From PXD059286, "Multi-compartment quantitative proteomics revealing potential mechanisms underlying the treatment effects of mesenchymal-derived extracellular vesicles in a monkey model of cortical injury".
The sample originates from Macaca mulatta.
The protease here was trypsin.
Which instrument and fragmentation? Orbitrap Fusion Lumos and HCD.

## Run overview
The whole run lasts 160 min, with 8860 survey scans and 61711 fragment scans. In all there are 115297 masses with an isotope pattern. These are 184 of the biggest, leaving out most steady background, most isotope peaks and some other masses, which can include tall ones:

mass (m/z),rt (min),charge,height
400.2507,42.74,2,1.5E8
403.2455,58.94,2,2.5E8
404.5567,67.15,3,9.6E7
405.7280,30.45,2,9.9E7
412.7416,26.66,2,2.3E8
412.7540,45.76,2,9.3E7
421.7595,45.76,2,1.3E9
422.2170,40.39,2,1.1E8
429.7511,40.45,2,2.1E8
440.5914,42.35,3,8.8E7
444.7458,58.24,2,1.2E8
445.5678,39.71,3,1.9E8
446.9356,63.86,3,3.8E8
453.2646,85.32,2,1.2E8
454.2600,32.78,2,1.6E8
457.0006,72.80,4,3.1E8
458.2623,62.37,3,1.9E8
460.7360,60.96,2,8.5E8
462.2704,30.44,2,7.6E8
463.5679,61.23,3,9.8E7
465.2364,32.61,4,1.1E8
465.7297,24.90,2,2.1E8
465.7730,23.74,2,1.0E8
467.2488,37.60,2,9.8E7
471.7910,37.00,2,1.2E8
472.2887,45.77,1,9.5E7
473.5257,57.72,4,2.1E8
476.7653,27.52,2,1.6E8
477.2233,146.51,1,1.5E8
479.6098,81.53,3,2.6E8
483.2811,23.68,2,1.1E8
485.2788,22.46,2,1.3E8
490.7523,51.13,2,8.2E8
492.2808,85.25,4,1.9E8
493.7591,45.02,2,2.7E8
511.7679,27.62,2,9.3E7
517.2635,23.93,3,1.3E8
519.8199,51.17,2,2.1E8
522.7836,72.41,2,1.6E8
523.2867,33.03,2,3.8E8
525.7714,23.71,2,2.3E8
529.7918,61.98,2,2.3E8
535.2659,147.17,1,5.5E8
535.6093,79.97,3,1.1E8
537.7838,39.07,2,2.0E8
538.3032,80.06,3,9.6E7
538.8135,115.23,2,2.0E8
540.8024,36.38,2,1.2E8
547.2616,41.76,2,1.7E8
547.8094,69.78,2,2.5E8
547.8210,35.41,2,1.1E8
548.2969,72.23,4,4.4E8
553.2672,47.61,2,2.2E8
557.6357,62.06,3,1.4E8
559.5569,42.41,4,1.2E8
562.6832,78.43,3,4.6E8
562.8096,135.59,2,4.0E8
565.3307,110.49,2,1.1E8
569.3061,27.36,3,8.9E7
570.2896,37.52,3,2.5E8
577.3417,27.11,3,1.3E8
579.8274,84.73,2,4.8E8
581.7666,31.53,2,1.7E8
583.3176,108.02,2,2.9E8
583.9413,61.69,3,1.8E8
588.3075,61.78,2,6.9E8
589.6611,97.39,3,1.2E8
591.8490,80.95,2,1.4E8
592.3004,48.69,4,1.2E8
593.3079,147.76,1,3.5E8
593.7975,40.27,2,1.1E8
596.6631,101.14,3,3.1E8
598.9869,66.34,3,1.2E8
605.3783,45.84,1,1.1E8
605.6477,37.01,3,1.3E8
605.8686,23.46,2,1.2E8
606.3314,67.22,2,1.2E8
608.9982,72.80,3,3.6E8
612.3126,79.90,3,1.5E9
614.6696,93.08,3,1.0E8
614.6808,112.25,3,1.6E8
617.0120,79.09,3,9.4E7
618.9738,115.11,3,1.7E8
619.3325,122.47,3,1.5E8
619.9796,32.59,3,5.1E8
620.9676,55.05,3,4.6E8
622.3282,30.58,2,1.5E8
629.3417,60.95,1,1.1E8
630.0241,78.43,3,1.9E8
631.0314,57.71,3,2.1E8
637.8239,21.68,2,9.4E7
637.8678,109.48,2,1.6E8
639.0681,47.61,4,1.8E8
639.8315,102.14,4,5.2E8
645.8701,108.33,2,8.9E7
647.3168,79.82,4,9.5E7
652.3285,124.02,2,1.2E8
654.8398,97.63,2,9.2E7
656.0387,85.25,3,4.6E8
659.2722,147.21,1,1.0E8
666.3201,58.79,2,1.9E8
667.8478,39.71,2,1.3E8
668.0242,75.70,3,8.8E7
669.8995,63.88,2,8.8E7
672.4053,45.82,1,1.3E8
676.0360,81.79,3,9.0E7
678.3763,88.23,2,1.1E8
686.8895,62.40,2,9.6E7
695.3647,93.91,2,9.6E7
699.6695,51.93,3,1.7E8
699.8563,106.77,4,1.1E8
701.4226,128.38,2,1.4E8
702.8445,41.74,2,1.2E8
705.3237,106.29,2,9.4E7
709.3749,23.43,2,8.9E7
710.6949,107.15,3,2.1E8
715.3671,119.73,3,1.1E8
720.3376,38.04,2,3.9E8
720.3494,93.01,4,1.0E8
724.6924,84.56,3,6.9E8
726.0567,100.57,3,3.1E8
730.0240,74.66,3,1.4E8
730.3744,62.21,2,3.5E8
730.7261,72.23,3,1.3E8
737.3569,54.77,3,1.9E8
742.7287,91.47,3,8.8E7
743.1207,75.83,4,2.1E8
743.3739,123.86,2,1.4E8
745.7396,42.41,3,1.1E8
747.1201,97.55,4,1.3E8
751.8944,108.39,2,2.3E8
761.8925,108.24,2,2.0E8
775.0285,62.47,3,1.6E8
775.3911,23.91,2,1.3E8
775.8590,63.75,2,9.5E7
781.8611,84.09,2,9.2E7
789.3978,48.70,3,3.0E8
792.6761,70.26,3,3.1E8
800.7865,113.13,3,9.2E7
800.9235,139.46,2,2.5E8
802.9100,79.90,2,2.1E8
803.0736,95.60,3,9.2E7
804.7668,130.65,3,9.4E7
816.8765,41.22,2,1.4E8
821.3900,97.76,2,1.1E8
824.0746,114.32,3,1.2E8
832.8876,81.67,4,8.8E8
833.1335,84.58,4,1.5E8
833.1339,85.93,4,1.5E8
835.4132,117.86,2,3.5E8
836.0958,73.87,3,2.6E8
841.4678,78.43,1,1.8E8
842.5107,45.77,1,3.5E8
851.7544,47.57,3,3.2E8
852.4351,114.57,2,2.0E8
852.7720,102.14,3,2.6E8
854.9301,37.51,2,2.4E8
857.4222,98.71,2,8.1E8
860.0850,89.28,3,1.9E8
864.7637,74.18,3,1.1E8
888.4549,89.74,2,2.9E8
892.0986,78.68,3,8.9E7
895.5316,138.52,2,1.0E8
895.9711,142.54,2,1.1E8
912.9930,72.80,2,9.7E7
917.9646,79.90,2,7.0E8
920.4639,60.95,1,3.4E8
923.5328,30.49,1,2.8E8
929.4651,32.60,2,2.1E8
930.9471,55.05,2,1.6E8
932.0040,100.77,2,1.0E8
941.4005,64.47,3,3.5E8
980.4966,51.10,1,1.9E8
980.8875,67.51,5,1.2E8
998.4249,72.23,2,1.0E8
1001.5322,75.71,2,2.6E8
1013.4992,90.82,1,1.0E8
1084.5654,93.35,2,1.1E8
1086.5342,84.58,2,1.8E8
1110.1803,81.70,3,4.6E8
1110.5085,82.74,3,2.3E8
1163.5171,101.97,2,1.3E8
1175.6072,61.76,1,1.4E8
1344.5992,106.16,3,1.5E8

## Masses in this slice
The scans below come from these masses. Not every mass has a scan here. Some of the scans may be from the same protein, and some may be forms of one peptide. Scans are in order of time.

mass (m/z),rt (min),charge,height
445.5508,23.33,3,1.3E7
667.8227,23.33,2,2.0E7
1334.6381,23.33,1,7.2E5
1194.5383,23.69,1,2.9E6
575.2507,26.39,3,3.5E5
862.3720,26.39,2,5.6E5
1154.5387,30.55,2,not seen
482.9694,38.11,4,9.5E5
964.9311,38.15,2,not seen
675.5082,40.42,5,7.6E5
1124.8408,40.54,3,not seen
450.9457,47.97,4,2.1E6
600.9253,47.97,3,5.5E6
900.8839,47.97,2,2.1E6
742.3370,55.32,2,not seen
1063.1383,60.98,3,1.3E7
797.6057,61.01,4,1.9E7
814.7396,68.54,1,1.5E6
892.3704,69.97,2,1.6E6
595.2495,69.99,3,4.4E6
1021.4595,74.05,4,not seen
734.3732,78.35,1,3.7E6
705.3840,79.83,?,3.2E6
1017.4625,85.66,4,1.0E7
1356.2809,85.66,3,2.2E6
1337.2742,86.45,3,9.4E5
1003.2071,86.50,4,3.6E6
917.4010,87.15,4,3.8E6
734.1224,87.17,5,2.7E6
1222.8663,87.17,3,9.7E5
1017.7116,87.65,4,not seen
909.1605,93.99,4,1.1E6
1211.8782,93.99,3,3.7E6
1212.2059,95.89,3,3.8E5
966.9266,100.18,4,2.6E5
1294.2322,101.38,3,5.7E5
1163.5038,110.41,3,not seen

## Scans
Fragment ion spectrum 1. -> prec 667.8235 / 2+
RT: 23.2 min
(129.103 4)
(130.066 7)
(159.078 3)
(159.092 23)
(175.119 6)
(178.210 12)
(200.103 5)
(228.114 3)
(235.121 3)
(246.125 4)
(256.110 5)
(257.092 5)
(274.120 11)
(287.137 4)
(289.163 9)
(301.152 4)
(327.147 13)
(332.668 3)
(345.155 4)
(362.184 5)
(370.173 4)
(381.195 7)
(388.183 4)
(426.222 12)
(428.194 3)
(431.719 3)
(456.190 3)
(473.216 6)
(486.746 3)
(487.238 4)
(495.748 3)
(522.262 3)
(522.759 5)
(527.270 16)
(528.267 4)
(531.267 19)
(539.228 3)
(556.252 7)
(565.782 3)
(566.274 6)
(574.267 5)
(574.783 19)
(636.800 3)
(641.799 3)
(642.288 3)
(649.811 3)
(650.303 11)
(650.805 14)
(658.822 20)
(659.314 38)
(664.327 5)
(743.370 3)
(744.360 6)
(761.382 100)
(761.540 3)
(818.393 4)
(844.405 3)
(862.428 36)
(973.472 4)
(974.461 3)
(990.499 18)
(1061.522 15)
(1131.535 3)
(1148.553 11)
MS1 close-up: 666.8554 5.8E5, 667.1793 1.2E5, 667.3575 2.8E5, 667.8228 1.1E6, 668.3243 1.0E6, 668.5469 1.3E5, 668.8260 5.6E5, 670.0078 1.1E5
Candidate: WSAQTPHTHNR
Probability correct: 99%
Matched peaks:
159.078 int(SA)
159.092 Imm-W
175.119 y1
200.103 int(AQ)
235.121 int(PH)
246.125 a2
256.110 b2-H2O
274.120 b2
287.137 int(SAQ)
289.163 y2
301.152 int(AQT)
327.147 b3-H2O
332.668 y5^2
345.155 b3
381.195 y6^2
388.183 int(SAQT)
426.222 y3
431.719 y7^2
456.190 b4-NH3
473.216 b4
486.746 y8-H2O^2
487.238 y8-NH3^2
495.748 y8^2
522.262 y9-H2O^2
522.759 y9-NH3^2
527.270 y4
531.267 y9^2
556.252 b5-H2O
565.782 y10-H2O^2
566.274 y10-NH3^2
574.267 b5
574.783 y10^2
658.822 parent-H2O^2
659.314 parent-NH3^2
664.327 y5
743.370 y6-H2O
744.360 y6-NH3
761.382 y6
862.428 y7
990.499 y8
1061.522 y9
1131.535 y10-NH3
1148.553 y10

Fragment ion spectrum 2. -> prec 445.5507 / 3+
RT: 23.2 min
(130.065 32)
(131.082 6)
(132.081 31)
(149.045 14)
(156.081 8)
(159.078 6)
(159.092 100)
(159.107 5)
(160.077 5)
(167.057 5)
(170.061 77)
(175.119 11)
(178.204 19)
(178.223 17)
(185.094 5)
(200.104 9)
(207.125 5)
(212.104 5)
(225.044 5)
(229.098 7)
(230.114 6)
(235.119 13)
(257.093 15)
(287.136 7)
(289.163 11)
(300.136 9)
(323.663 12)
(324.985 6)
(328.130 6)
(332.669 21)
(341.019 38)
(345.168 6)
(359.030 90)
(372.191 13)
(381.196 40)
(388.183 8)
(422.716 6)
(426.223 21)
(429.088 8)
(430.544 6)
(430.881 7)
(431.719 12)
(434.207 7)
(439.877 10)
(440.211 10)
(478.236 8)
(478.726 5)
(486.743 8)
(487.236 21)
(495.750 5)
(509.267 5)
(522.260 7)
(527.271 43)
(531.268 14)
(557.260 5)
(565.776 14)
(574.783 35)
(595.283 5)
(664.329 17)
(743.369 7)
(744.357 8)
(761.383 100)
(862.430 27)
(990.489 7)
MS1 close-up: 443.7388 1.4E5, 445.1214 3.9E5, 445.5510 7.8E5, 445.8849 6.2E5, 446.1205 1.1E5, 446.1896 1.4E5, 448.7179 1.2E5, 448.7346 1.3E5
The same neutral mass as scan 1, at another charge and at about the same time. Recurring here: scan 1's y6, y6^2, y7, y7^2, y8, y8^2, y9^2 and y10^2.
Candidate: WSAQTPHTHNR
Probability correct: 99%
Matched peaks:
131.082 int(SA-CO)
159.078 int(SA)
159.092 Imm-W
175.119 y1
200.104 int(AQ)
207.125 int(PH-CO)
212.104 int(QT-H2O)
230.114 int(QT)
235.119 int(PH)
287.136 int(SAQ)
289.163 y2
323.663 y5-H2O^2
332.669 y5^2
372.191 y6-H2O^2
381.196 y6^2
388.183 int(SAQT)
422.716 y7-H2O^2
426.223 y3
431.719 y7^2
439.877 parent-NH3^3
440.211 parent-NH3^3+i
486.743 y8-H2O^2
487.236 y8-NH3^2
495.750 y8^2
522.260 y9-H2O^2
527.271 y4
531.268 y9^2
565.776 y10-H2O^2
574.783 y10^2
664.329 y5
743.369 y6-H2O
744.357 y6-NH3
761.383 y6
862.430 y7
990.489 y8

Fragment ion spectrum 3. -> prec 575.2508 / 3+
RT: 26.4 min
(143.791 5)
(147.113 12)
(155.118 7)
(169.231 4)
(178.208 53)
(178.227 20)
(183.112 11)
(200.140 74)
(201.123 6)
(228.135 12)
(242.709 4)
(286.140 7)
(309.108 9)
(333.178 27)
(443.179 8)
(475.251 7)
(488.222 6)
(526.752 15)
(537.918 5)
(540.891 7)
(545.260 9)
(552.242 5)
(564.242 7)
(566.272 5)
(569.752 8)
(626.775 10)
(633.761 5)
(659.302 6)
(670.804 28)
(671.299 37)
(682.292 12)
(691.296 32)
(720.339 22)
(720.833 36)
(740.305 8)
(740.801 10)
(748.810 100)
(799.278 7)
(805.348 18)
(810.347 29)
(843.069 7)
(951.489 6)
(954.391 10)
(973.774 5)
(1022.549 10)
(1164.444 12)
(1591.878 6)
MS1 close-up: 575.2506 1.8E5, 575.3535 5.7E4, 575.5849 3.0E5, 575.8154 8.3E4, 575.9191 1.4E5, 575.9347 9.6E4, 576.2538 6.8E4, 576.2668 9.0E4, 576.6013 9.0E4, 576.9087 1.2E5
Candidate: NLDENYC(cam)RNPDGEK
Probability correct: 99%
Matched peaks:
147.113 y1
200.140 a2
228.135 b2
333.178 y3
488.222 y8^2
545.260 y5
569.752 y9^2
626.775 y10^2
659.302 y6
682.292 y11-H2O^2
691.296 y11^2
748.810 y12^2
805.348 y13^2

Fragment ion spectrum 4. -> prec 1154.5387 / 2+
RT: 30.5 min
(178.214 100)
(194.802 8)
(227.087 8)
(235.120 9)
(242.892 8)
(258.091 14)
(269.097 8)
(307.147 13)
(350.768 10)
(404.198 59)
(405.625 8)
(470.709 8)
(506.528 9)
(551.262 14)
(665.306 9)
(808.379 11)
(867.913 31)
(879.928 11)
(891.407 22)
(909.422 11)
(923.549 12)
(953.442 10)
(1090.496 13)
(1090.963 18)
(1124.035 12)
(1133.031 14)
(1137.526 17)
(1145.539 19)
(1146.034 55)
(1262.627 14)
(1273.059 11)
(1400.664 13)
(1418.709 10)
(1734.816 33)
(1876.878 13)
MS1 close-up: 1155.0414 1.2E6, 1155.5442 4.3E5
Candidate: WSAQTPHTHNRTPENFPC(cam)K
Probability correct: 90%
Matched peaks:
235.120 int(PH)
258.091 int(PC(cam))
307.147 y2
404.198 y3
551.262 y4
665.306 y5
808.379 b7
867.913 y14^2
891.407 y7
909.422 b8
1145.539 parent-H2O^2
1146.034 parent-NH3^2
1400.664 b12-NH3
1734.816 y14

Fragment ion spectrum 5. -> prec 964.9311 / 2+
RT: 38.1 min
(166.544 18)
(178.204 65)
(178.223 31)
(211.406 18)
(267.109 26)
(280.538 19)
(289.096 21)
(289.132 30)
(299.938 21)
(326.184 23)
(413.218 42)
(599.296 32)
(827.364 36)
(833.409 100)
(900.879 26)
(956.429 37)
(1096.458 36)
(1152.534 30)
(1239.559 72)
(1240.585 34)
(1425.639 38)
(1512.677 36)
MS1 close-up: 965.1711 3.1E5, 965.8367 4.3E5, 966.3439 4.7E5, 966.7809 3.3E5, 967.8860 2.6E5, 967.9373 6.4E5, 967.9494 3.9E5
Candidate: KC(cam)QSWSSMTPHWHEK
Probability correct: 99%
Matched peaks:
267.109 int(HE)
289.096 int(C(cam)Q)
289.132 b2
413.218 y3
599.296 y4
827.364 b13^2
833.409 y6
900.879 y14^2
956.429 parent-NH3^2
1096.458 b9
1152.534 y9
1239.559 y10
1425.639 y11
1512.677 y12

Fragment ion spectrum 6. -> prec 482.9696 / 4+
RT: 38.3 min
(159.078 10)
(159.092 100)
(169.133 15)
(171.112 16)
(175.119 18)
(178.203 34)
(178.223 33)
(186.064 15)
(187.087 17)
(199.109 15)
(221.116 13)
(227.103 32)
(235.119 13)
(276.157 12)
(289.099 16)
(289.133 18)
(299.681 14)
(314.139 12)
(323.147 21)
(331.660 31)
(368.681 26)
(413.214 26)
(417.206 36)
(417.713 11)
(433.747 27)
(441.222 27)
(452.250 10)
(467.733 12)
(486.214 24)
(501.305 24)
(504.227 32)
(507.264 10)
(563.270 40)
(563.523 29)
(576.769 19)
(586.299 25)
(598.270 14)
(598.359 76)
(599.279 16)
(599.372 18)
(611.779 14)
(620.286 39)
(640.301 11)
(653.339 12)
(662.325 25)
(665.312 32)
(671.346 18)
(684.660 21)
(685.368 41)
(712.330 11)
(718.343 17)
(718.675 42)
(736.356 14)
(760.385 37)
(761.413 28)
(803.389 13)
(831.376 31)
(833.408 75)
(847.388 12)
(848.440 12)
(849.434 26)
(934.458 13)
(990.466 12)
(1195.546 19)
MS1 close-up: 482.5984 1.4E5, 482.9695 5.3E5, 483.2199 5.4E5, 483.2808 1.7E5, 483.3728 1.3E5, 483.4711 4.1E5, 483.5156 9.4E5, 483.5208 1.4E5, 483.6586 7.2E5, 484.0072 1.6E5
The same neutral mass as scan 5, at another charge and at about the same time. Recurring here: that scan's b2, y3 and y6.
Candidate: KC(cam)QSWSSMTPHWHEK
Probability correct: 99%
Matched peaks:
159.092 Imm-W
276.157 y2
289.133 b2
368.681 y5^2
413.214 y3
417.206 y6^2
467.733 y7^2
486.214 b4-H2O
504.227 b4
576.769 y9^2
611.779 y10-NH3^2
620.286 y10^2
718.343 y5-H2O
736.356 y5
833.408 y6
934.458 y7
Likely co-fragmented peptide: GDKVWVYPPEKK [z=3] - y4 501.305, b5 586.299, y5 598.359, b6 685.368, b7 848.440

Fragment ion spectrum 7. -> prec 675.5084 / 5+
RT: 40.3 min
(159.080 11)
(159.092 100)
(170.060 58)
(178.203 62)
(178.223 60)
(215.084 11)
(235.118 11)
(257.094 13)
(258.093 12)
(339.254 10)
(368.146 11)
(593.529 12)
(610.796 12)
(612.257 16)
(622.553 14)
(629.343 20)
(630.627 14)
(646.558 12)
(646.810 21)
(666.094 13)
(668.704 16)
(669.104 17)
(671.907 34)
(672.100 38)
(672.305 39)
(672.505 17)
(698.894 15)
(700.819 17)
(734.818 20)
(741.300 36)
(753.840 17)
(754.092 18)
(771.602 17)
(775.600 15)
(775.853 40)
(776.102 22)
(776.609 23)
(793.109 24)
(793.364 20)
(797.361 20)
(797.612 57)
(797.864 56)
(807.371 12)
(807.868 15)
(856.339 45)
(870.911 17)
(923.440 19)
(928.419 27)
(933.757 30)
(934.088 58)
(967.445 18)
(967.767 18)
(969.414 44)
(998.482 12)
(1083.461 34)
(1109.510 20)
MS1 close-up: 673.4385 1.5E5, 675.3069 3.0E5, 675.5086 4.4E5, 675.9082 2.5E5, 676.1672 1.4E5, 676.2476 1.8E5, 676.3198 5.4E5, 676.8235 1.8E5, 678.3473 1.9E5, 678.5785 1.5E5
Candidate: WSAQTPHTHNRTPENFPC(cam)KNLDENYC(cam)R with an M+1 precursor
Probability correct: 90%
Matched peaks:
159.092 Imm-W
612.257 y4
671.907 parent-NH3^5
700.819 b12-NH3^2
734.818 y11^2
741.300 y5
856.339 y6
870.911 b15-NH3^2
933.757 y22^3
934.088 y22^3+i
967.445 y23^3
969.414 y7
1083.461 y8

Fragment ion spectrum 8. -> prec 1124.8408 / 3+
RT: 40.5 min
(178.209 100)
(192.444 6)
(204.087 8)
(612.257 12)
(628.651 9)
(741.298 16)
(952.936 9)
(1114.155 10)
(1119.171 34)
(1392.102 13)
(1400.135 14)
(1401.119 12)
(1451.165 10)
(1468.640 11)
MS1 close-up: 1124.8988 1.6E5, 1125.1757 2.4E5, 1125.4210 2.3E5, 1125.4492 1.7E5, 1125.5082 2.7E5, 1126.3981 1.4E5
Candidate: WSAQTPHTHNRTPENFPC(cam)KNLDENYC(cam)R
Probability correct: 60%
Matched peaks:
612.257 y4
741.298 y5
952.936 b16^2
1119.171 parent-NH3^3
1400.135 y22^2
1468.640 y11

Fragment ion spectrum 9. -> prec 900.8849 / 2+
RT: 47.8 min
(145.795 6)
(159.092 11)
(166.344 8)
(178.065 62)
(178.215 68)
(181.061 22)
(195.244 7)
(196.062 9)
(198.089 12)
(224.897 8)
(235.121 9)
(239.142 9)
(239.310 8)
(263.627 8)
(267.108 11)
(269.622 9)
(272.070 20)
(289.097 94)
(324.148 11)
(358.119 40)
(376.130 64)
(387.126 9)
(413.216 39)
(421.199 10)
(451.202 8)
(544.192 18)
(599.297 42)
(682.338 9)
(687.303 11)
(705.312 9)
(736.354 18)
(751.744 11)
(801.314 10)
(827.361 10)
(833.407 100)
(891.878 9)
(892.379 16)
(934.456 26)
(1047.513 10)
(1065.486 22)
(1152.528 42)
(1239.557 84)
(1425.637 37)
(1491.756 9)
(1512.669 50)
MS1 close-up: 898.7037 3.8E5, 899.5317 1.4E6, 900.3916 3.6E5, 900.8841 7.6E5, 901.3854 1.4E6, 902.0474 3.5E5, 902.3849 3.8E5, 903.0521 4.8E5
Against scan 5, this peptide measures about 128.09 Da lighter. Recurring here: that scan's y3, y4, y6, y9, y10, y11 and y12.
Candidate: C(cam)QSWSSMTPHWHEK
Probability correct: 99%
Matched peaks:
159.092 Imm-W
235.121 int(PH)
267.108 int(HE)
272.070 b2-NH3
289.097 b2
324.148 int(HW)
358.119 b3-H2O
376.130 b3
413.216 y3
421.199 int(PHW)
599.297 y4
687.303 int(PHWHE)
736.354 y5
833.407 y6
891.878 parent-H2O^2
892.379 parent-NH3^2
934.456 y7
1065.486 y8
1152.528 y9
1239.557 y10
1425.637 y11
1512.669 y12

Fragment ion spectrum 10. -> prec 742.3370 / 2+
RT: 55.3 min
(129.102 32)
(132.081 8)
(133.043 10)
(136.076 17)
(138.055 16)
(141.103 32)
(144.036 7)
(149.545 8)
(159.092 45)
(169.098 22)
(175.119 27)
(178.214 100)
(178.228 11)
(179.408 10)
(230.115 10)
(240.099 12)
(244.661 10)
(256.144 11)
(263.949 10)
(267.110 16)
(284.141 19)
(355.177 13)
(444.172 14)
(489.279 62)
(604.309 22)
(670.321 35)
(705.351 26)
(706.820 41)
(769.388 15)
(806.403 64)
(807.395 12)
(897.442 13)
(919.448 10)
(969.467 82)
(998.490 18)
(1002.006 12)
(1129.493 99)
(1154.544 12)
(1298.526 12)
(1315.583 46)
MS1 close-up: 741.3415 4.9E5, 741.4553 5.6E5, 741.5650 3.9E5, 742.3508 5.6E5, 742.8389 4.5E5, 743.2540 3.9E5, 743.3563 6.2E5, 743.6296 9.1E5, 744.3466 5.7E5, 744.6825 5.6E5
Candidate: APWC(cam)YTTN(deam)SQVR
Probability correct: 99%
Matched peaks:
133.043 Imm-C(cam)
136.076 Imm-Y
141.103 a2
159.092 Imm-W
169.098 b2
175.119 y1
256.144 int(PW-CO)
284.141 int(PW)
355.177 b3
444.172 int(PWC(cam))
489.279 y4
604.309 y5
705.351 y6
706.820 y11^2
806.403 y7
969.467 y8
1129.493 y9
1315.583 y10

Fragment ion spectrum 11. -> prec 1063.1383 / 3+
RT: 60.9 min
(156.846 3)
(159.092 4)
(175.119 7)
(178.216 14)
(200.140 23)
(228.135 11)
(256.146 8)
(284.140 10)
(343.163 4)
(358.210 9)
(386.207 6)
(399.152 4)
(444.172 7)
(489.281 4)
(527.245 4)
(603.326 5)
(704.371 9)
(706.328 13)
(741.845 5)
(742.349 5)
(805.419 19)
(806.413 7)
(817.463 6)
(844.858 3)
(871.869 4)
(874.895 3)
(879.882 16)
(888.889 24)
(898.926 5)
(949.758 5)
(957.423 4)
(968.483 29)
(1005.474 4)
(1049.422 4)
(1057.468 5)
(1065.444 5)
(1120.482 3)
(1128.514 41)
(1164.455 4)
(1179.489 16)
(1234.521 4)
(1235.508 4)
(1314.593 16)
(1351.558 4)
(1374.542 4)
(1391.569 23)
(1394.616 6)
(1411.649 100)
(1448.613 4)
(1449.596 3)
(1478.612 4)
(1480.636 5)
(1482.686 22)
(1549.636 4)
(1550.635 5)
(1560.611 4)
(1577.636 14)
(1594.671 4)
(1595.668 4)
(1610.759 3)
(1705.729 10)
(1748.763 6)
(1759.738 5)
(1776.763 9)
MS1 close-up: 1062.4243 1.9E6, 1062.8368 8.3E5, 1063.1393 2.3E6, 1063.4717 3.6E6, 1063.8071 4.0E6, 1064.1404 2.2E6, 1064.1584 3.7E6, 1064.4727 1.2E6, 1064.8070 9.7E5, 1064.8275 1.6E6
Candidate: NLDENYC(cam)RNPDGEKAPWC(cam)YTTNSQVR
Probability correct: 99%
Matched peaks:
159.092 Imm-W
175.119 y1
200.140 a2
228.135 b2
256.146 int(PW-CO)
284.140 int(PW)
343.163 b3
386.207 int(GEKA)
399.152 int(PDGE)
444.172 int(PWC(cam))
489.281 y4
527.245 int(PDGEK)
603.326 y5
704.371 y6
706.328 y11^2
741.845 y12^2
742.349 y12^2+i
805.419 y7
844.858 b14-NH3^2
879.882 b15-H2O^2
888.889 b15^2
898.926 y15^2
968.483 y8
1057.468 parent-NH3^3
1065.444 b8
1128.514 y9
1179.489 b9
1314.593 y10
1374.542 b11-NH3
1391.569 b11
1394.616 y11-NH3
1411.649 y11
1480.636 y24^2
1482.686 y12
1549.636 a13
1550.635 a13+i
1560.611 b13-NH3
1577.636 b13
1705.729 b14
1748.763 a15
1759.738 b15-NH3
1776.763 b15

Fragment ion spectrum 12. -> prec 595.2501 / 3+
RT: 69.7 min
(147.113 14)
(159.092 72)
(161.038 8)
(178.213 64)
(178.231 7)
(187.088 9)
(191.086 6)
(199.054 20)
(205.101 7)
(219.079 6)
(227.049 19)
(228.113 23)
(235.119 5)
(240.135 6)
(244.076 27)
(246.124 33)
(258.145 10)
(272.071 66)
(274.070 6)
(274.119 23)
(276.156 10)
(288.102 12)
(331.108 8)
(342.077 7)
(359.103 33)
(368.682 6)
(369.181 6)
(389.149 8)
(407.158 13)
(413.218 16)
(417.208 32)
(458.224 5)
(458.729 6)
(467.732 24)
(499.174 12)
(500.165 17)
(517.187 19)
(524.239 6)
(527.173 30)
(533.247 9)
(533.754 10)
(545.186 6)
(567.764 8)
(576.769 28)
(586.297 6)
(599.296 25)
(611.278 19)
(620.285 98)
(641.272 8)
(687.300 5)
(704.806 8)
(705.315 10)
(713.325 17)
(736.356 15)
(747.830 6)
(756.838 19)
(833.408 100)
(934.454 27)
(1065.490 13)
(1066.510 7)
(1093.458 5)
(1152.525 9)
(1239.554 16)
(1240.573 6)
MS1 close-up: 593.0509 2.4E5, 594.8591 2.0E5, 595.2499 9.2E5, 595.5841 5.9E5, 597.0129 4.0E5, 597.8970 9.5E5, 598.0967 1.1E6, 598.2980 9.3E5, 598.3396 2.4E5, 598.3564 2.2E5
Relative to scan 9, this peptide measures about 17.03 Da lighter. The peaks in common include that scan's y3, y4, y5, y6, y7, y8, y9 and y10. Moved by the same mass: that scan's b2 to 272.071, b3 to 359.103.
Candidate: C(cam)Q(-nh3)SWSSMTPHWHEK
Probability correct: 90%
Matched peaks:
147.113 y1
159.092 Imm-W
191.086 int(SM-CO)
219.079 int(SM)
235.119 int(PH)
244.076 a2
246.124 int(SW-CO)
258.145 y2-H2O
272.071 b2
274.119 int(SW)
276.156 y2
331.108 a3
342.077 b3-NH3
359.103 b3
368.682 y5^2
407.158 int(SSMT)
413.218 y3
417.208 y6^2
458.729 y7-H2O^2
467.732 y7^2
517.187 a4
527.173 b4-H2O
533.247 y8^2
533.754 y8^2+i
545.186 b4
567.764 y9-H2O^2
576.769 y9^2
599.296 y4
611.278 y10-H2O^2
620.285 y10^2
687.300 int(PHWHE)
704.806 y11-NH3^2
713.325 y11^2
736.356 y5
747.830 y12-H2O^2
756.838 y12^2
833.408 y6
934.454 y7
1065.490 y8
1152.525 y9
1239.554 y10

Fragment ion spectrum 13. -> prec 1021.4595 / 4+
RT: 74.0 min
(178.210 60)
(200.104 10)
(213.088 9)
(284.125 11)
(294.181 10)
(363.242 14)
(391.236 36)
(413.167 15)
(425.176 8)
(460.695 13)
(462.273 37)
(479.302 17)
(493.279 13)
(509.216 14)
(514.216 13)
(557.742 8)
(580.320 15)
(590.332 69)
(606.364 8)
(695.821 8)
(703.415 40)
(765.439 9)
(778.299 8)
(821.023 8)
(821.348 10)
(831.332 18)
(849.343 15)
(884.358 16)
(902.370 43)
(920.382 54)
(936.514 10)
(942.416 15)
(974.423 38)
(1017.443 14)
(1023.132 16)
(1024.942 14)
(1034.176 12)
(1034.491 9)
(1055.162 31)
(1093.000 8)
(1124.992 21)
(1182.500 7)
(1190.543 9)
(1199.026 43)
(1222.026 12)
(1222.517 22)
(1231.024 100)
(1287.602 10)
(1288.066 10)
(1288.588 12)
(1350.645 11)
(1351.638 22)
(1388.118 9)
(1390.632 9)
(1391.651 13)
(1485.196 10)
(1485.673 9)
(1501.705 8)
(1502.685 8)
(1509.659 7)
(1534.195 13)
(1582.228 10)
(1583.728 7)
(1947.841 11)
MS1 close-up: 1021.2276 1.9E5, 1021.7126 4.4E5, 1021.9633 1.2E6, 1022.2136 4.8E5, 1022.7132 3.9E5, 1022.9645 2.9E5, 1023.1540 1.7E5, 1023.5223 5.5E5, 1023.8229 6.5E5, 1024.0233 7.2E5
Candidate: C(cam)SGTEGSVAAPPPVAQLPDAETPSEEDC(cam)M(ox)FGNGKGYRGK
Probability correct: 90%
Matched peaks:
200.104 int(AQ)
213.088 int(PD)
284.125 int(PDA)
294.181 int(PPV)
391.236 int(PPPV)
413.167 int(PDAE)
462.273 int(PPPVA)
493.279 int(PPVAQ)
514.216 int(PDAET)
580.320 y5
590.332 int(PPPVAQ)
606.364 int(PPVAQL)
695.821 y12^2
765.439 y7
778.299 b8
821.023 y22^3
821.348 a9
831.332 b9-H2O
849.343 b9
902.370 b10-H2O
920.382 b10
936.514 y9
974.423 y17^2
1017.443 b11
1024.942 y18^2
1055.162 y29^3
1124.992 y20^2
1182.500 y21^2
1199.026 y22-CH4SO^2
1222.026 y22-H2O^2
1222.517 y22-NH3^2
1231.024 y22^2
1390.632 y12
1485.196 y27^2
1582.228 y29^2
1947.841 y17

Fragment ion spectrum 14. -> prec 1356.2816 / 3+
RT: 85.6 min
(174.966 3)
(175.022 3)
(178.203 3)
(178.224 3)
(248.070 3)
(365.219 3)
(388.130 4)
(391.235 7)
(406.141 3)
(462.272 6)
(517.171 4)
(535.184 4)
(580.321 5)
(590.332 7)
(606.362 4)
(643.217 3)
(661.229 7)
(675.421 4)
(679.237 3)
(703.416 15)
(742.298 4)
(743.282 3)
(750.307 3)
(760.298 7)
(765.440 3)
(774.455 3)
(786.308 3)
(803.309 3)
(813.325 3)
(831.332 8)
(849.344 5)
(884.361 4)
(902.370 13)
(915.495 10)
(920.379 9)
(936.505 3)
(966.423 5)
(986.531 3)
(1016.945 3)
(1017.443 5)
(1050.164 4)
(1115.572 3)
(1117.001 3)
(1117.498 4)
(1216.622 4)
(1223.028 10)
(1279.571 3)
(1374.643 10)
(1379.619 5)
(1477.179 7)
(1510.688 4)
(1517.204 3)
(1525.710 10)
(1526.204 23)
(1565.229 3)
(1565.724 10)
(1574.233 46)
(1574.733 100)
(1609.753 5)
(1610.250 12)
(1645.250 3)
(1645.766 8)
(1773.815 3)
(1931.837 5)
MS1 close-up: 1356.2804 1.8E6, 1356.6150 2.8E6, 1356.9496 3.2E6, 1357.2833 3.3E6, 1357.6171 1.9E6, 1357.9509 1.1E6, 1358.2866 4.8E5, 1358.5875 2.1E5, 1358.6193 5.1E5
Relative to scan 13, the neutral mass is about 15.99 Da lighter. The peaks in common include that scan's b9, b10, b11, y5, y7 and y9. Shifted by that mass, divided by the ion's charge: that scan's y12 to 1374.643, y17 to 1931.837, y17^2 to 966.423, y18^2 to 1016.945, y20^2 to 1117.001.
Candidate: C(cam)SGTEGSVAAPPPVAQLPDAETPSEEDC(cam)MFGNGKGYRGK
Probability correct: 90%
Matched peaks:
248.070 b2
365.219 int(PPVA)
388.130 b4-H2O
391.235 int(PPPV)
406.141 b4
462.272 int(PPPVA)
517.171 b5-H2O
535.184 b5
580.321 y5
590.332 int(PPPVAQ)
606.362 int(PPVAQL)
661.229 b7-H2O
679.237 b7
760.298 b8-H2O
765.440 y7
831.332 b9-H2O
849.344 b9
902.370 b10-H2O
920.379 b10
936.505 y9
966.423 y17^2
1016.945 y18^2
1017.443 b11
1117.001 y20^2
1117.498 y20^2+i
1223.028 y22^2
1279.571 y23^2
1374.643 y12
1477.179 y27^2
1517.204 y28-NH3^2
1525.710 y28^2
1526.204 y28^2+i
1565.229 y29-H2O^2
1565.724 y29-NH3^2
1574.233 y29^2
1574.733 y29^2+i
1609.753 y30^2
1610.250 y30^2+i
1931.837 y17

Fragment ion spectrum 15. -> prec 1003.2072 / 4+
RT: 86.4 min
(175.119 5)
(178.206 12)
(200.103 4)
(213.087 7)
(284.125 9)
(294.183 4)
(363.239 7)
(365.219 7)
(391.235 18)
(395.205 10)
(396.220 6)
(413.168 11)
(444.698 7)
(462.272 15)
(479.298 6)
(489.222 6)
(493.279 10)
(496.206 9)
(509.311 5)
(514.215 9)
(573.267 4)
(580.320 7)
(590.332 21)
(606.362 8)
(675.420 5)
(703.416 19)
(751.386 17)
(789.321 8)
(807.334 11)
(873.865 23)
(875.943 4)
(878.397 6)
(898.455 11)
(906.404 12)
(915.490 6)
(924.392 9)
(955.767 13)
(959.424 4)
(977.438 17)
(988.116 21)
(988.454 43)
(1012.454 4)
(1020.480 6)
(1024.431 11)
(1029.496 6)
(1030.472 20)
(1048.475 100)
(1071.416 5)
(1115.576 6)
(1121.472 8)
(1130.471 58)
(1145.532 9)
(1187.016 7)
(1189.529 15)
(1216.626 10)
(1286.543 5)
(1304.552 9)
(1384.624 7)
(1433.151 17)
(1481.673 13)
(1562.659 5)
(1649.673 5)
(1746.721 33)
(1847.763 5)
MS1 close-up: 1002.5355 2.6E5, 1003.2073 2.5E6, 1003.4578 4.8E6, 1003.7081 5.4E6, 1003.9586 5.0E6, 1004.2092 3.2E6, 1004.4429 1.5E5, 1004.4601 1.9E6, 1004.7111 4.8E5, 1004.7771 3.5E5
Candidate: KC(cam)SGTEGSVAAPPPVAQLPDAETPSEEDC(cam)MFGNGKGYR
Probability correct: 99%
Matched peaks:
175.119 y1
200.103 int(AQ)
213.087 int(PD)
284.125 int(PDA)
294.183 int(PPV)
365.219 int(PPVA)
391.235 int(PPPV)
395.205 y3
413.168 int(PDAE)
444.698 b9-H2O^2
462.272 int(PPPVA)
489.222 b10^2
493.279 int(PPVAQ)
509.311 int(PVAQL)
514.215 int(PDAET)
573.267 b12^2
580.320 y5
590.332 int(PPPVAQ)
606.362 int(PPVAQL)
751.386 y7
789.321 b8-H2O
807.334 b8
873.865 y15^2
875.943 b18^2
898.455 y8
906.404 b9
924.392 y16^2
955.767 y26^3
959.424 b10-H2O
977.438 b10
988.116 y27^3
988.454 y27^3+i
1020.480 a11
1024.431 y18^2
1029.496 y9
1030.472 b11-H2O
1048.475 b11
1121.472 y20-H2O^2
1130.471 y20^2
1145.532 b12
1187.016 y21^2
1189.529 y10
1304.552 y11
1384.624 y25^2
1433.151 y26^2
1481.673 y27^2
1649.673 y14
1746.721 y15
1847.763 y16

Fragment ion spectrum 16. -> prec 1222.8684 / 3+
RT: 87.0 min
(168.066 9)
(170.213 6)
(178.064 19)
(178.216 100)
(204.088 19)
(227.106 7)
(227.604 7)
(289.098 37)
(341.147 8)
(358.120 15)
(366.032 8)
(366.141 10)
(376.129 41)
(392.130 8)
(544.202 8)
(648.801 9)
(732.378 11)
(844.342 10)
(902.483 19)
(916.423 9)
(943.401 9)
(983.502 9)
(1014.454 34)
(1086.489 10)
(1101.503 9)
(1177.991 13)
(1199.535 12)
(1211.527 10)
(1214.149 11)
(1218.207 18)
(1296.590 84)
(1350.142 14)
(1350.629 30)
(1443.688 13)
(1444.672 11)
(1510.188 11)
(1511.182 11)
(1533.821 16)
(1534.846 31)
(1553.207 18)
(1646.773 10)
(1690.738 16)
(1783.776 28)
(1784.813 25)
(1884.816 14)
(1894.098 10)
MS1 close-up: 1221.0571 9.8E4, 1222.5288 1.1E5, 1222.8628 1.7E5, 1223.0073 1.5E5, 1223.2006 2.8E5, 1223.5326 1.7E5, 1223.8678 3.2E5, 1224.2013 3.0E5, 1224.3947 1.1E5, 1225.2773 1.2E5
Candidate: C(cam)QSWSSMTPHWHEKTPENFPNAGLTMNYC(cam)R
Probability correct: 90%
Matched peaks:
289.098 b2
341.147 int(PEN)
358.120 b3-H2O
376.129 b3
544.202 b4-H2O
648.801 y11^2
844.342 y6
1014.454 y8
1199.535 y10
1296.590 y11
1350.142 y22^2
1553.207 y26^2
1783.776 y15
1884.816 y16

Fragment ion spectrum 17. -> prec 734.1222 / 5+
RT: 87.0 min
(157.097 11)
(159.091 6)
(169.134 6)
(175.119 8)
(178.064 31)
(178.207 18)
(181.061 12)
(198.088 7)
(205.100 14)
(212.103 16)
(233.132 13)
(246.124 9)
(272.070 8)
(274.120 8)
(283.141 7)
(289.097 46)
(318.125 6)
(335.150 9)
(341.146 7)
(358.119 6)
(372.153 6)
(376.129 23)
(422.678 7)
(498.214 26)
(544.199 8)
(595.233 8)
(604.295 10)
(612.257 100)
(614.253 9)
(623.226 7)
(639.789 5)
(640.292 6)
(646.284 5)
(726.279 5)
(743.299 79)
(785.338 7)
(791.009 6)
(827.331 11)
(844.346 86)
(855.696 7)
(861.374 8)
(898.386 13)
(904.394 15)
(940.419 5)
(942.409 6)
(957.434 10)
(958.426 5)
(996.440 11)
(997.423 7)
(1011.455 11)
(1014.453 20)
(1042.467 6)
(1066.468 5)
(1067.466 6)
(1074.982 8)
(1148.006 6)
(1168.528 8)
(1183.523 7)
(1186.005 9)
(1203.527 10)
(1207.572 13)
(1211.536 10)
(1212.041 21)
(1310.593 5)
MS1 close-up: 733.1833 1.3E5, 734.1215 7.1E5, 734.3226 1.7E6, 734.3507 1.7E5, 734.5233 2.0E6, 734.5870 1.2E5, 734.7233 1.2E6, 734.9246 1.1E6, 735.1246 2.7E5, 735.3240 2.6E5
The same neutral mass as scan 16, at another charge and at about the same time. The peaks in common include scan 16's b2, b3, y6 and y8.
Candidate: C(cam)QSWSSMTPHWHEKTPENFPNAGLTMNYC(cam)R
Probability correct: 90%
Matched peaks:
159.091 Imm-W
175.119 y1
212.103 int(PN)
246.124 int(SW-CO)
272.070 b2-NH3
274.120 int(SW)
283.141 int(PNA)
289.097 b2
318.125 y2-NH3
335.150 y2
341.146 int(PEN)
358.119 b3-H2O
372.153 y5^2
376.129 b3
422.678 y6^2
498.214 y3
544.199 b4-H2O
595.233 y4-NH3
612.257 y4
639.789 y11-H2O^2
640.292 y11-H2O^2+i
726.279 y5-NH3
743.299 y5
791.009 b19^3
844.346 y6
861.374 b21^3
942.409 b15^2
957.434 y7
996.440 y8-H2O
997.423 y8-NH3
1014.453 y8
1186.005 b19^2

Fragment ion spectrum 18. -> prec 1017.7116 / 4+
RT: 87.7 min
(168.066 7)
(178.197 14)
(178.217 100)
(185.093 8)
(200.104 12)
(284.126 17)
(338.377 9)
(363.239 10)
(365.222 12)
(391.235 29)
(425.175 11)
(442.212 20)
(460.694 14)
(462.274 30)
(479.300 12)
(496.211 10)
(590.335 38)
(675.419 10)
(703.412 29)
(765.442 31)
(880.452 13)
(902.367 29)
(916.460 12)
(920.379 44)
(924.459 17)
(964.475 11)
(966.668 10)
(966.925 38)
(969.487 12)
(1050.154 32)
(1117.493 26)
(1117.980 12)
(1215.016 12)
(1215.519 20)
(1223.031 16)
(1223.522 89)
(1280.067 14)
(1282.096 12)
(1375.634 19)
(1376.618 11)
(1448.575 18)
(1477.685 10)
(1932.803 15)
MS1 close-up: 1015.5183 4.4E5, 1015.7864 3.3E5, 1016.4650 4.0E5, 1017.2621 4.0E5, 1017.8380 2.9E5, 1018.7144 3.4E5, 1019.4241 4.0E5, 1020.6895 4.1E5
Compared with scan 14, the neutral mass is about 0.99 Da heavier. Shared peaks include that scan's b10 and y7. Shifted by that mass, divided by the ion's charge: that scan's y12 to 1375.634, y17 to 1932.803, y17^2 to 966.925, y20^2 to 1117.493, y22^2 to 1223.522.
Candidate: C(cam)SGTEGSVAAPPPVAQLPDAETPSEEDC(cam)MFGN(deam)GKGYRGK
Probability correct: 55%
Matched peaks:
185.093 int(PS)
200.104 int(AQ)
284.126 int(PDA)
365.222 int(PPVA)
391.235 int(PPPV)
462.274 int(PPPVA)
590.335 int(PPPVAQ)
765.442 y7
880.452 y8
902.367 b10-H2O
920.379 b10
966.925 y17^2
1050.154 y29^3
1117.493 y20^2
1215.016 y22-NH3^2
1215.519 y22-NH3^2+i
1223.522 y22^2
1280.067 y23^2
1375.634 y12
1477.685 y27^2
1932.803 y17

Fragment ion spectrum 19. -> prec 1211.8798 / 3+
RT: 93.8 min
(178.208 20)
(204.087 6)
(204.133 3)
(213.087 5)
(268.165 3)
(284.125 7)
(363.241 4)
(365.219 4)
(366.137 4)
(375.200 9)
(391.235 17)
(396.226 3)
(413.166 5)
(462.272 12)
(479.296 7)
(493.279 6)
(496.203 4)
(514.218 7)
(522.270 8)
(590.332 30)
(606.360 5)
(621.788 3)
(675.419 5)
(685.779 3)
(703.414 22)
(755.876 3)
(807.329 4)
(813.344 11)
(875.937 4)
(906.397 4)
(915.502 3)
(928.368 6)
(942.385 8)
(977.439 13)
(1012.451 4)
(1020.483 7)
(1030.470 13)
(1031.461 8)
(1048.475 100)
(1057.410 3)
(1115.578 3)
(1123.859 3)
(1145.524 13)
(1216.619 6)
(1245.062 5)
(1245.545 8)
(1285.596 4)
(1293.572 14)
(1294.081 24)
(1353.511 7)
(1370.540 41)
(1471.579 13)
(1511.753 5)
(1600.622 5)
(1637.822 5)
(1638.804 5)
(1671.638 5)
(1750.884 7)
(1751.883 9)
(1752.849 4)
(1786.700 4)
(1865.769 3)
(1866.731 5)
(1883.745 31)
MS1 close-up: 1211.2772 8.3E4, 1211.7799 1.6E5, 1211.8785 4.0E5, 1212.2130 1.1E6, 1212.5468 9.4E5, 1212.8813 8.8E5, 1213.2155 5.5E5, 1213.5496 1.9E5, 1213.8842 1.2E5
Relative to scan 15, the neutral mass is about 376.18 Da lighter. Recurring here: that scan's b8, b9, b10, b11, b12 and b18^2. Shifted by that mass: that scan's y5 to 204.133 (y2 here), y7 to 375.200 (y4 here), y8 to 522.270 (y5 here), y10 to 813.344 (y7 here), y11 to 928.368 (y8 here).
Candidate: KC(cam)SGTEGSVAAPPPVAQLPDAETPSEEDC(cam)MFGNGK
Probability correct: 99%
Matched peaks:
204.133 y2
213.087 int(PD)
268.165 int(PVA)
284.125 int(PDA)
365.219 int(PPVA)
375.200 y4
391.235 int(PPPV)
396.226 int(PVAQ)
413.166 int(PDAE)
462.272 int(PPPVA)
493.279 int(PPVAQ)
514.218 int(PDAET)
522.270 y5
590.332 int(PPPVAQ)
606.360 int(PPVAQL)
621.788 b13^2
685.779 y12^2
807.329 b8
813.344 y7
875.937 b18^2
906.397 b9
928.368 y8
942.385 y17^2
977.439 b10
1020.483 a11
1030.470 b11-H2O
1031.461 b11-NH3
1048.475 b11
1057.410 y9
1145.524 b12
1245.062 y23^2
1293.572 y24^2
1294.081 y24^2+i
1353.511 y12-NH3
1370.540 y12
1471.579 y13
1600.622 y14
1637.822 b17
1671.638 y15
1750.884 b18
1751.883 b18+i
1786.700 y16
1865.769 y17-H2O
1866.731 y17-NH3
1883.745 y17

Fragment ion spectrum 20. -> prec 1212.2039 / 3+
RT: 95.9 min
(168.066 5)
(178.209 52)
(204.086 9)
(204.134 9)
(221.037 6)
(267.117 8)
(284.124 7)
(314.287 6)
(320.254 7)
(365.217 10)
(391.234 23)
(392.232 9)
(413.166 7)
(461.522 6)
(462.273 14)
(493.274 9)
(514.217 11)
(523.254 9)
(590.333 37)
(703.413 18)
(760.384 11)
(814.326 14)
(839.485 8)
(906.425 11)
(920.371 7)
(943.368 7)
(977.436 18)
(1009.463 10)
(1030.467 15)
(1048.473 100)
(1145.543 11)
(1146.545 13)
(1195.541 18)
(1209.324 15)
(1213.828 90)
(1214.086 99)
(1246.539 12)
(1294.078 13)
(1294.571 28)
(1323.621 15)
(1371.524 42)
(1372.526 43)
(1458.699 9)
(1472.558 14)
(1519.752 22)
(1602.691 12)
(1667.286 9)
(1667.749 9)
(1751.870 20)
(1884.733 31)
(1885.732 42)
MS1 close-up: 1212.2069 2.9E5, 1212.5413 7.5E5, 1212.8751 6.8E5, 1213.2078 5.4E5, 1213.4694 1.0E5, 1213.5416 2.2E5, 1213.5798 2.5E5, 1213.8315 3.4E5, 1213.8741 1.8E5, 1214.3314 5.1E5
Relative to scan 19, this peptide measures about 0.97 Da heavier. Shared peaks include scan 19's b10, b11, b12 and y2. Shifted by that mass: that scan's y5 to 523.254, y7 to 814.326, y12 to 1371.524, y13 to 1472.558, y17 to 1884.733.
Candidate: KC(cam)SGTEGSVAAPPPVAQLPDAETPSEEDC(cam)MFGN(deam)GK
Probability correct: 85%
Matched peaks:
204.134 y2
284.124 int(PDA)
365.217 int(PPVA)
391.234 int(PPPV)
413.166 int(PDAE)
462.273 int(PPPVA)
514.217 int(PDAET)
523.254 y5
590.333 int(PPPVAQ)
814.326 y7
977.436 b10
1030.467 b11-H2O
1048.473 b11
1145.543 b12
1146.545 b12+i
1294.078 y24^2
1294.571 y24^2+i
1371.524 y12
1372.526 y12+i
1472.558 y13
1884.733 y17
1885.732 y17+i

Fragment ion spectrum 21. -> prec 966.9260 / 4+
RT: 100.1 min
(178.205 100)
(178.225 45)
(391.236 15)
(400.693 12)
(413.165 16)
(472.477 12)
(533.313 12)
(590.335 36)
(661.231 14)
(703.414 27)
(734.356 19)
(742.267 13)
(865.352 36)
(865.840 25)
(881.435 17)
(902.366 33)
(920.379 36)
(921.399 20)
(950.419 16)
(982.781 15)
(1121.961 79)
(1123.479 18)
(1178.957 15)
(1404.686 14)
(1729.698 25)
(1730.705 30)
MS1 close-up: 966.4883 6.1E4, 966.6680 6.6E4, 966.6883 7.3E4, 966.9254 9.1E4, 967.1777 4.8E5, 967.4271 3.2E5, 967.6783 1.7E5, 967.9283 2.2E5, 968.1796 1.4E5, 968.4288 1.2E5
Candidate: C(cam)SGTEGSVAAPPPVAQLPDAETPSEEDC(cam)MFGN(-nh3)GKGYR
Probability correct: 35%
Matched peaks:
391.236 int(PPPV)
413.165 int(PDAE)
590.335 int(PPPVAQ)
661.231 b7-H2O
734.356 y7
865.352 y15^2
881.435 y8
902.366 b10-H2O
920.379 b10
1121.961 y20^2
1729.698 y15
1730.705 y15+i

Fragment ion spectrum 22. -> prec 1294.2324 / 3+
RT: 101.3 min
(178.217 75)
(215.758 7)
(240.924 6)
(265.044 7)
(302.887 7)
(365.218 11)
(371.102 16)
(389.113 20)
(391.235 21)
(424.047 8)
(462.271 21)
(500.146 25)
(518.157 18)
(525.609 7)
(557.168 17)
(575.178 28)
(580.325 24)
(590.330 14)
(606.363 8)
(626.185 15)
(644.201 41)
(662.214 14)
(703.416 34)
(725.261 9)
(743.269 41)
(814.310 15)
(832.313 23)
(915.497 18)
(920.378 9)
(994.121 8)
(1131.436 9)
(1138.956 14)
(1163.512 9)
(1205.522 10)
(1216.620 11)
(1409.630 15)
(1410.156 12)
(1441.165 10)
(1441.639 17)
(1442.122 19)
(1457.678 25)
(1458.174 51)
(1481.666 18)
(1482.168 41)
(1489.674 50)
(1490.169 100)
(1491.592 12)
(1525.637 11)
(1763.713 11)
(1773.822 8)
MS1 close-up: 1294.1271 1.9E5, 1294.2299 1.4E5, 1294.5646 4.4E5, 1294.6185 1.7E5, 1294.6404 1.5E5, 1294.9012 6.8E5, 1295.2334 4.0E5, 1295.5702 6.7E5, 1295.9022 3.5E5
Candidate: C(pyrocam)SGTEGSVAAPPPVAQLPDAETPSEEDC(cam)M(ox)FGNGKGYR
Probability correct: 35%
Matched peaks:
365.218 int(PPVA)
371.102 b4-H2O
389.113 b4
391.235 int(PPPV)
462.271 int(PPPVA)
500.146 b5-H2O
518.157 b5
557.168 b6-H2O
575.178 b6
580.325 y5
590.330 int(PPPVAQ)
606.363 int(PPVAQL)
644.201 b7-H2O
662.214 b7
743.269 b8-H2O
814.310 b9-H2O
832.313 b9
1205.522 y10
1441.165 y26^2
1457.678 y27-CH4SO^2
1458.174 y27-CH4SO^2+i
1489.674 y27^2
1490.169 y27^2+i
1763.713 b35-NH3^2

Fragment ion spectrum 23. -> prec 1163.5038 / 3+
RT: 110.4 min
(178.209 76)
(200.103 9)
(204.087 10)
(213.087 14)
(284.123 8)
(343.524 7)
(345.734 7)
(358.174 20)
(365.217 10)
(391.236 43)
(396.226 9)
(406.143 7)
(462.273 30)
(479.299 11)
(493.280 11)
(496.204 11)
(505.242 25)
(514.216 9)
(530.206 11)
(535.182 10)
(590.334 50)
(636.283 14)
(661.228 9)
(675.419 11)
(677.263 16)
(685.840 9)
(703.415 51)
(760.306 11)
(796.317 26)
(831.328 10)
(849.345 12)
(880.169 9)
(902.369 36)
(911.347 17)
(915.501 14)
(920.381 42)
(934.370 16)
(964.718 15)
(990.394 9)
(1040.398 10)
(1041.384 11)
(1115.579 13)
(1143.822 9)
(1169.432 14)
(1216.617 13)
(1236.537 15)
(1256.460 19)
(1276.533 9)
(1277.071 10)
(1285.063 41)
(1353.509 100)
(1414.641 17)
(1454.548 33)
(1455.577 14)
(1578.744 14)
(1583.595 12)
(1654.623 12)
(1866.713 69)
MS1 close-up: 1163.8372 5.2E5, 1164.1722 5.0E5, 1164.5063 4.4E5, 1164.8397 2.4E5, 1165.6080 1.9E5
Relative to scan 14, the neutral mass is about 578.33 Da lighter. The peaks in common include scan 14's b4, b5, b9 and b10. Moved by the same mass, divided by the ion's charge: that scan's y9 to 358.174 (y4 here), y12 to 796.317 (y7 here), y17 to 1353.509 (y12 here), y17^2 to 677.263 (y12^2 here), y23^2 to 990.394 (y18^2 here).
Candidate: C(cam)SGTEGSVAAPPPVAQLPDAETPSEEDC(cam)MFGN(-nh3)GK
Probability correct: 70%
Matched peaks:
200.103 int(AQ)
213.087 int(PD)
284.123 y3-NH3
358.174 y4
365.217 int(PPVA)
391.236 int(PPPV)
396.226 int(PVAQ)
406.143 b4
462.273 int(PPPVA)
493.280 int(PPVAQ)
505.242 y5
514.216 int(PDAET)
535.182 b5
590.334 int(PPPVAQ)
636.283 y6
661.228 b7-H2O
677.263 y12^2
760.306 b8-H2O
796.317 y7
831.328 b9-H2O
849.345 b9
902.369 b10-H2O
911.347 y8
920.381 b10
990.394 y18^2
1040.398 y9
1169.432 y10
1236.537 y23^2
1256.460 y11
1276.533 y24-NH3^2
1285.063 y24^2
1353.509 y12
1454.548 y13
1583.595 y14
1654.623 y15
1866.713 y17

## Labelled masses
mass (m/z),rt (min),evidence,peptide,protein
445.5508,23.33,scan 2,WSAQTPHTHNR,PLG
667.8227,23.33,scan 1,WSAQTPHTHNR,PLG
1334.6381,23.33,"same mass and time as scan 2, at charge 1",WSAQTPHTHNR,PLG
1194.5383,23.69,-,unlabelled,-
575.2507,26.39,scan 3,NLDENYC(cam)RNPDGEK,PLG
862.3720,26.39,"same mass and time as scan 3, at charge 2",NLDENYC(cam)RNPDGEK,PLG
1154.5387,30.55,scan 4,WSAQTPHTHNRTPENFPC(cam)K,PLG
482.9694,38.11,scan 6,KC(cam)QSWSSMTPHWHEK,PLG
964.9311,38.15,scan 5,KC(cam)QSWSSMTPHWHEK,PLG
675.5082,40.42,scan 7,WSAQTPHTHNRTPENFPC(cam)KNLDENYC(cam)R with an M+1 precursor,PLG
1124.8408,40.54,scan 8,WSAQTPHTHNRTPENFPC(cam)KNLDENYC(cam)R (uncertain),"PLG, if the peptide is right"
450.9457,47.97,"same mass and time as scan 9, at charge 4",C(cam)QSWSSMTPHWHEK,PLG
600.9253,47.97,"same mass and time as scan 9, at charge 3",C(cam)QSWSSMTPHWHEK,PLG
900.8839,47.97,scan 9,C(cam)QSWSSMTPHWHEK,PLG
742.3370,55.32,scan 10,APWC(cam)YTTN(deam)SQVR,PLG
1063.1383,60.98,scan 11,NLDENYC(cam)RNPDGEKAPWC(cam)YTTNSQVR,PLG
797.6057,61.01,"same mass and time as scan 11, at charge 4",NLDENYC(cam)RNPDGEKAPWC(cam)YTTNSQVR,PLG
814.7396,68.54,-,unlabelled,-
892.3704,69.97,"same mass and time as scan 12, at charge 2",C(cam)Q(-nh3)SWSSMTPHWHEK,PLG
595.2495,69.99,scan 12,C(cam)Q(-nh3)SWSSMTPHWHEK,PLG
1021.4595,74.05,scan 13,C(cam)SGTEGSVAAPPPVAQLPDAETPSEEDC(cam)M(ox)FGNGKGYRGK,PLG
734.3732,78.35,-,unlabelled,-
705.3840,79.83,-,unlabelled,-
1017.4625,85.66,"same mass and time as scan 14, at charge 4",C(cam)SGTEGSVAAPPPVAQLPDAETPSEEDC(cam)MFGNGKGYRGK,PLG
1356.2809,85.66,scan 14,C(cam)SGTEGSVAAPPPVAQLPDAETPSEEDC(cam)MFGNGKGYRGK,PLG
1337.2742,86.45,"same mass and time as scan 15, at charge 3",KC(cam)SGTEGSVAAPPPVAQLPDAETPSEEDC(cam)MFGNGKGYR,PLG
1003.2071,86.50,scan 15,KC(cam)SGTEGSVAAPPPVAQLPDAETPSEEDC(cam)MFGNGKGYR,PLG
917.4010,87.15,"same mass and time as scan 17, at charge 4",C(cam)QSWSSMTPHWHEKTPENFPNAGLTMNYC(cam)R,PLG
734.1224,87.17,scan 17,C(cam)QSWSSMTPHWHEKTPENFPNAGLTMNYC(cam)R,PLG
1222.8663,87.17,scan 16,C(cam)QSWSSMTPHWHEKTPENFPNAGLTMNYC(cam)R,PLG
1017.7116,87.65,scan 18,C(cam)SGTEGSVAAPPPVAQLPDAETPSEEDC(cam)MFGN(deam)GKGYRGK (uncertain),"PLG, if the peptide is right"
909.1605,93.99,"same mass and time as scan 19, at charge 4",KC(cam)SGTEGSVAAPPPVAQLPDAETPSEEDC(cam)MFGNGK,PLG
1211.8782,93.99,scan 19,KC(cam)SGTEGSVAAPPPVAQLPDAETPSEEDC(cam)MFGNGK,PLG
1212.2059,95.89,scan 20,KC(cam)SGTEGSVAAPPPVAQLPDAETPSEEDC(cam)MFGN(deam)GK,PLG
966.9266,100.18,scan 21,C(cam)SGTEGSVAAPPPVAQLPDAETPSEEDC(cam)MFGN(-nh3)GKGYR (only a guess),"PLG, if the peptide is right"
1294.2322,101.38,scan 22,C(pyrocam)SGTEGSVAAPPPVAQLPDAETPSEEDC(cam)M(ox)FGNGKGYR (only a guess),"PLG, if the peptide is right"
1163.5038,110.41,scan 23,C(cam)SGTEGSVAAPPPVAQLPDAETPSEEDC(cam)MFGN(-nh3)GK (uncertain),"PLG, if the peptide is right"

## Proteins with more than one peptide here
- Scans 1, 2, 3, 4, 5, 6, 7, 9, 10, 11, 12, 13, 14, 15, 16, 17, 19 and 20: 12 peptides of Plasminogen (PLG, P12545). These scans cover residues 299-343, 397-427 and 453-492 of its 810 residues. Scans 8, 18, 21, 22 and 23 may belong here too.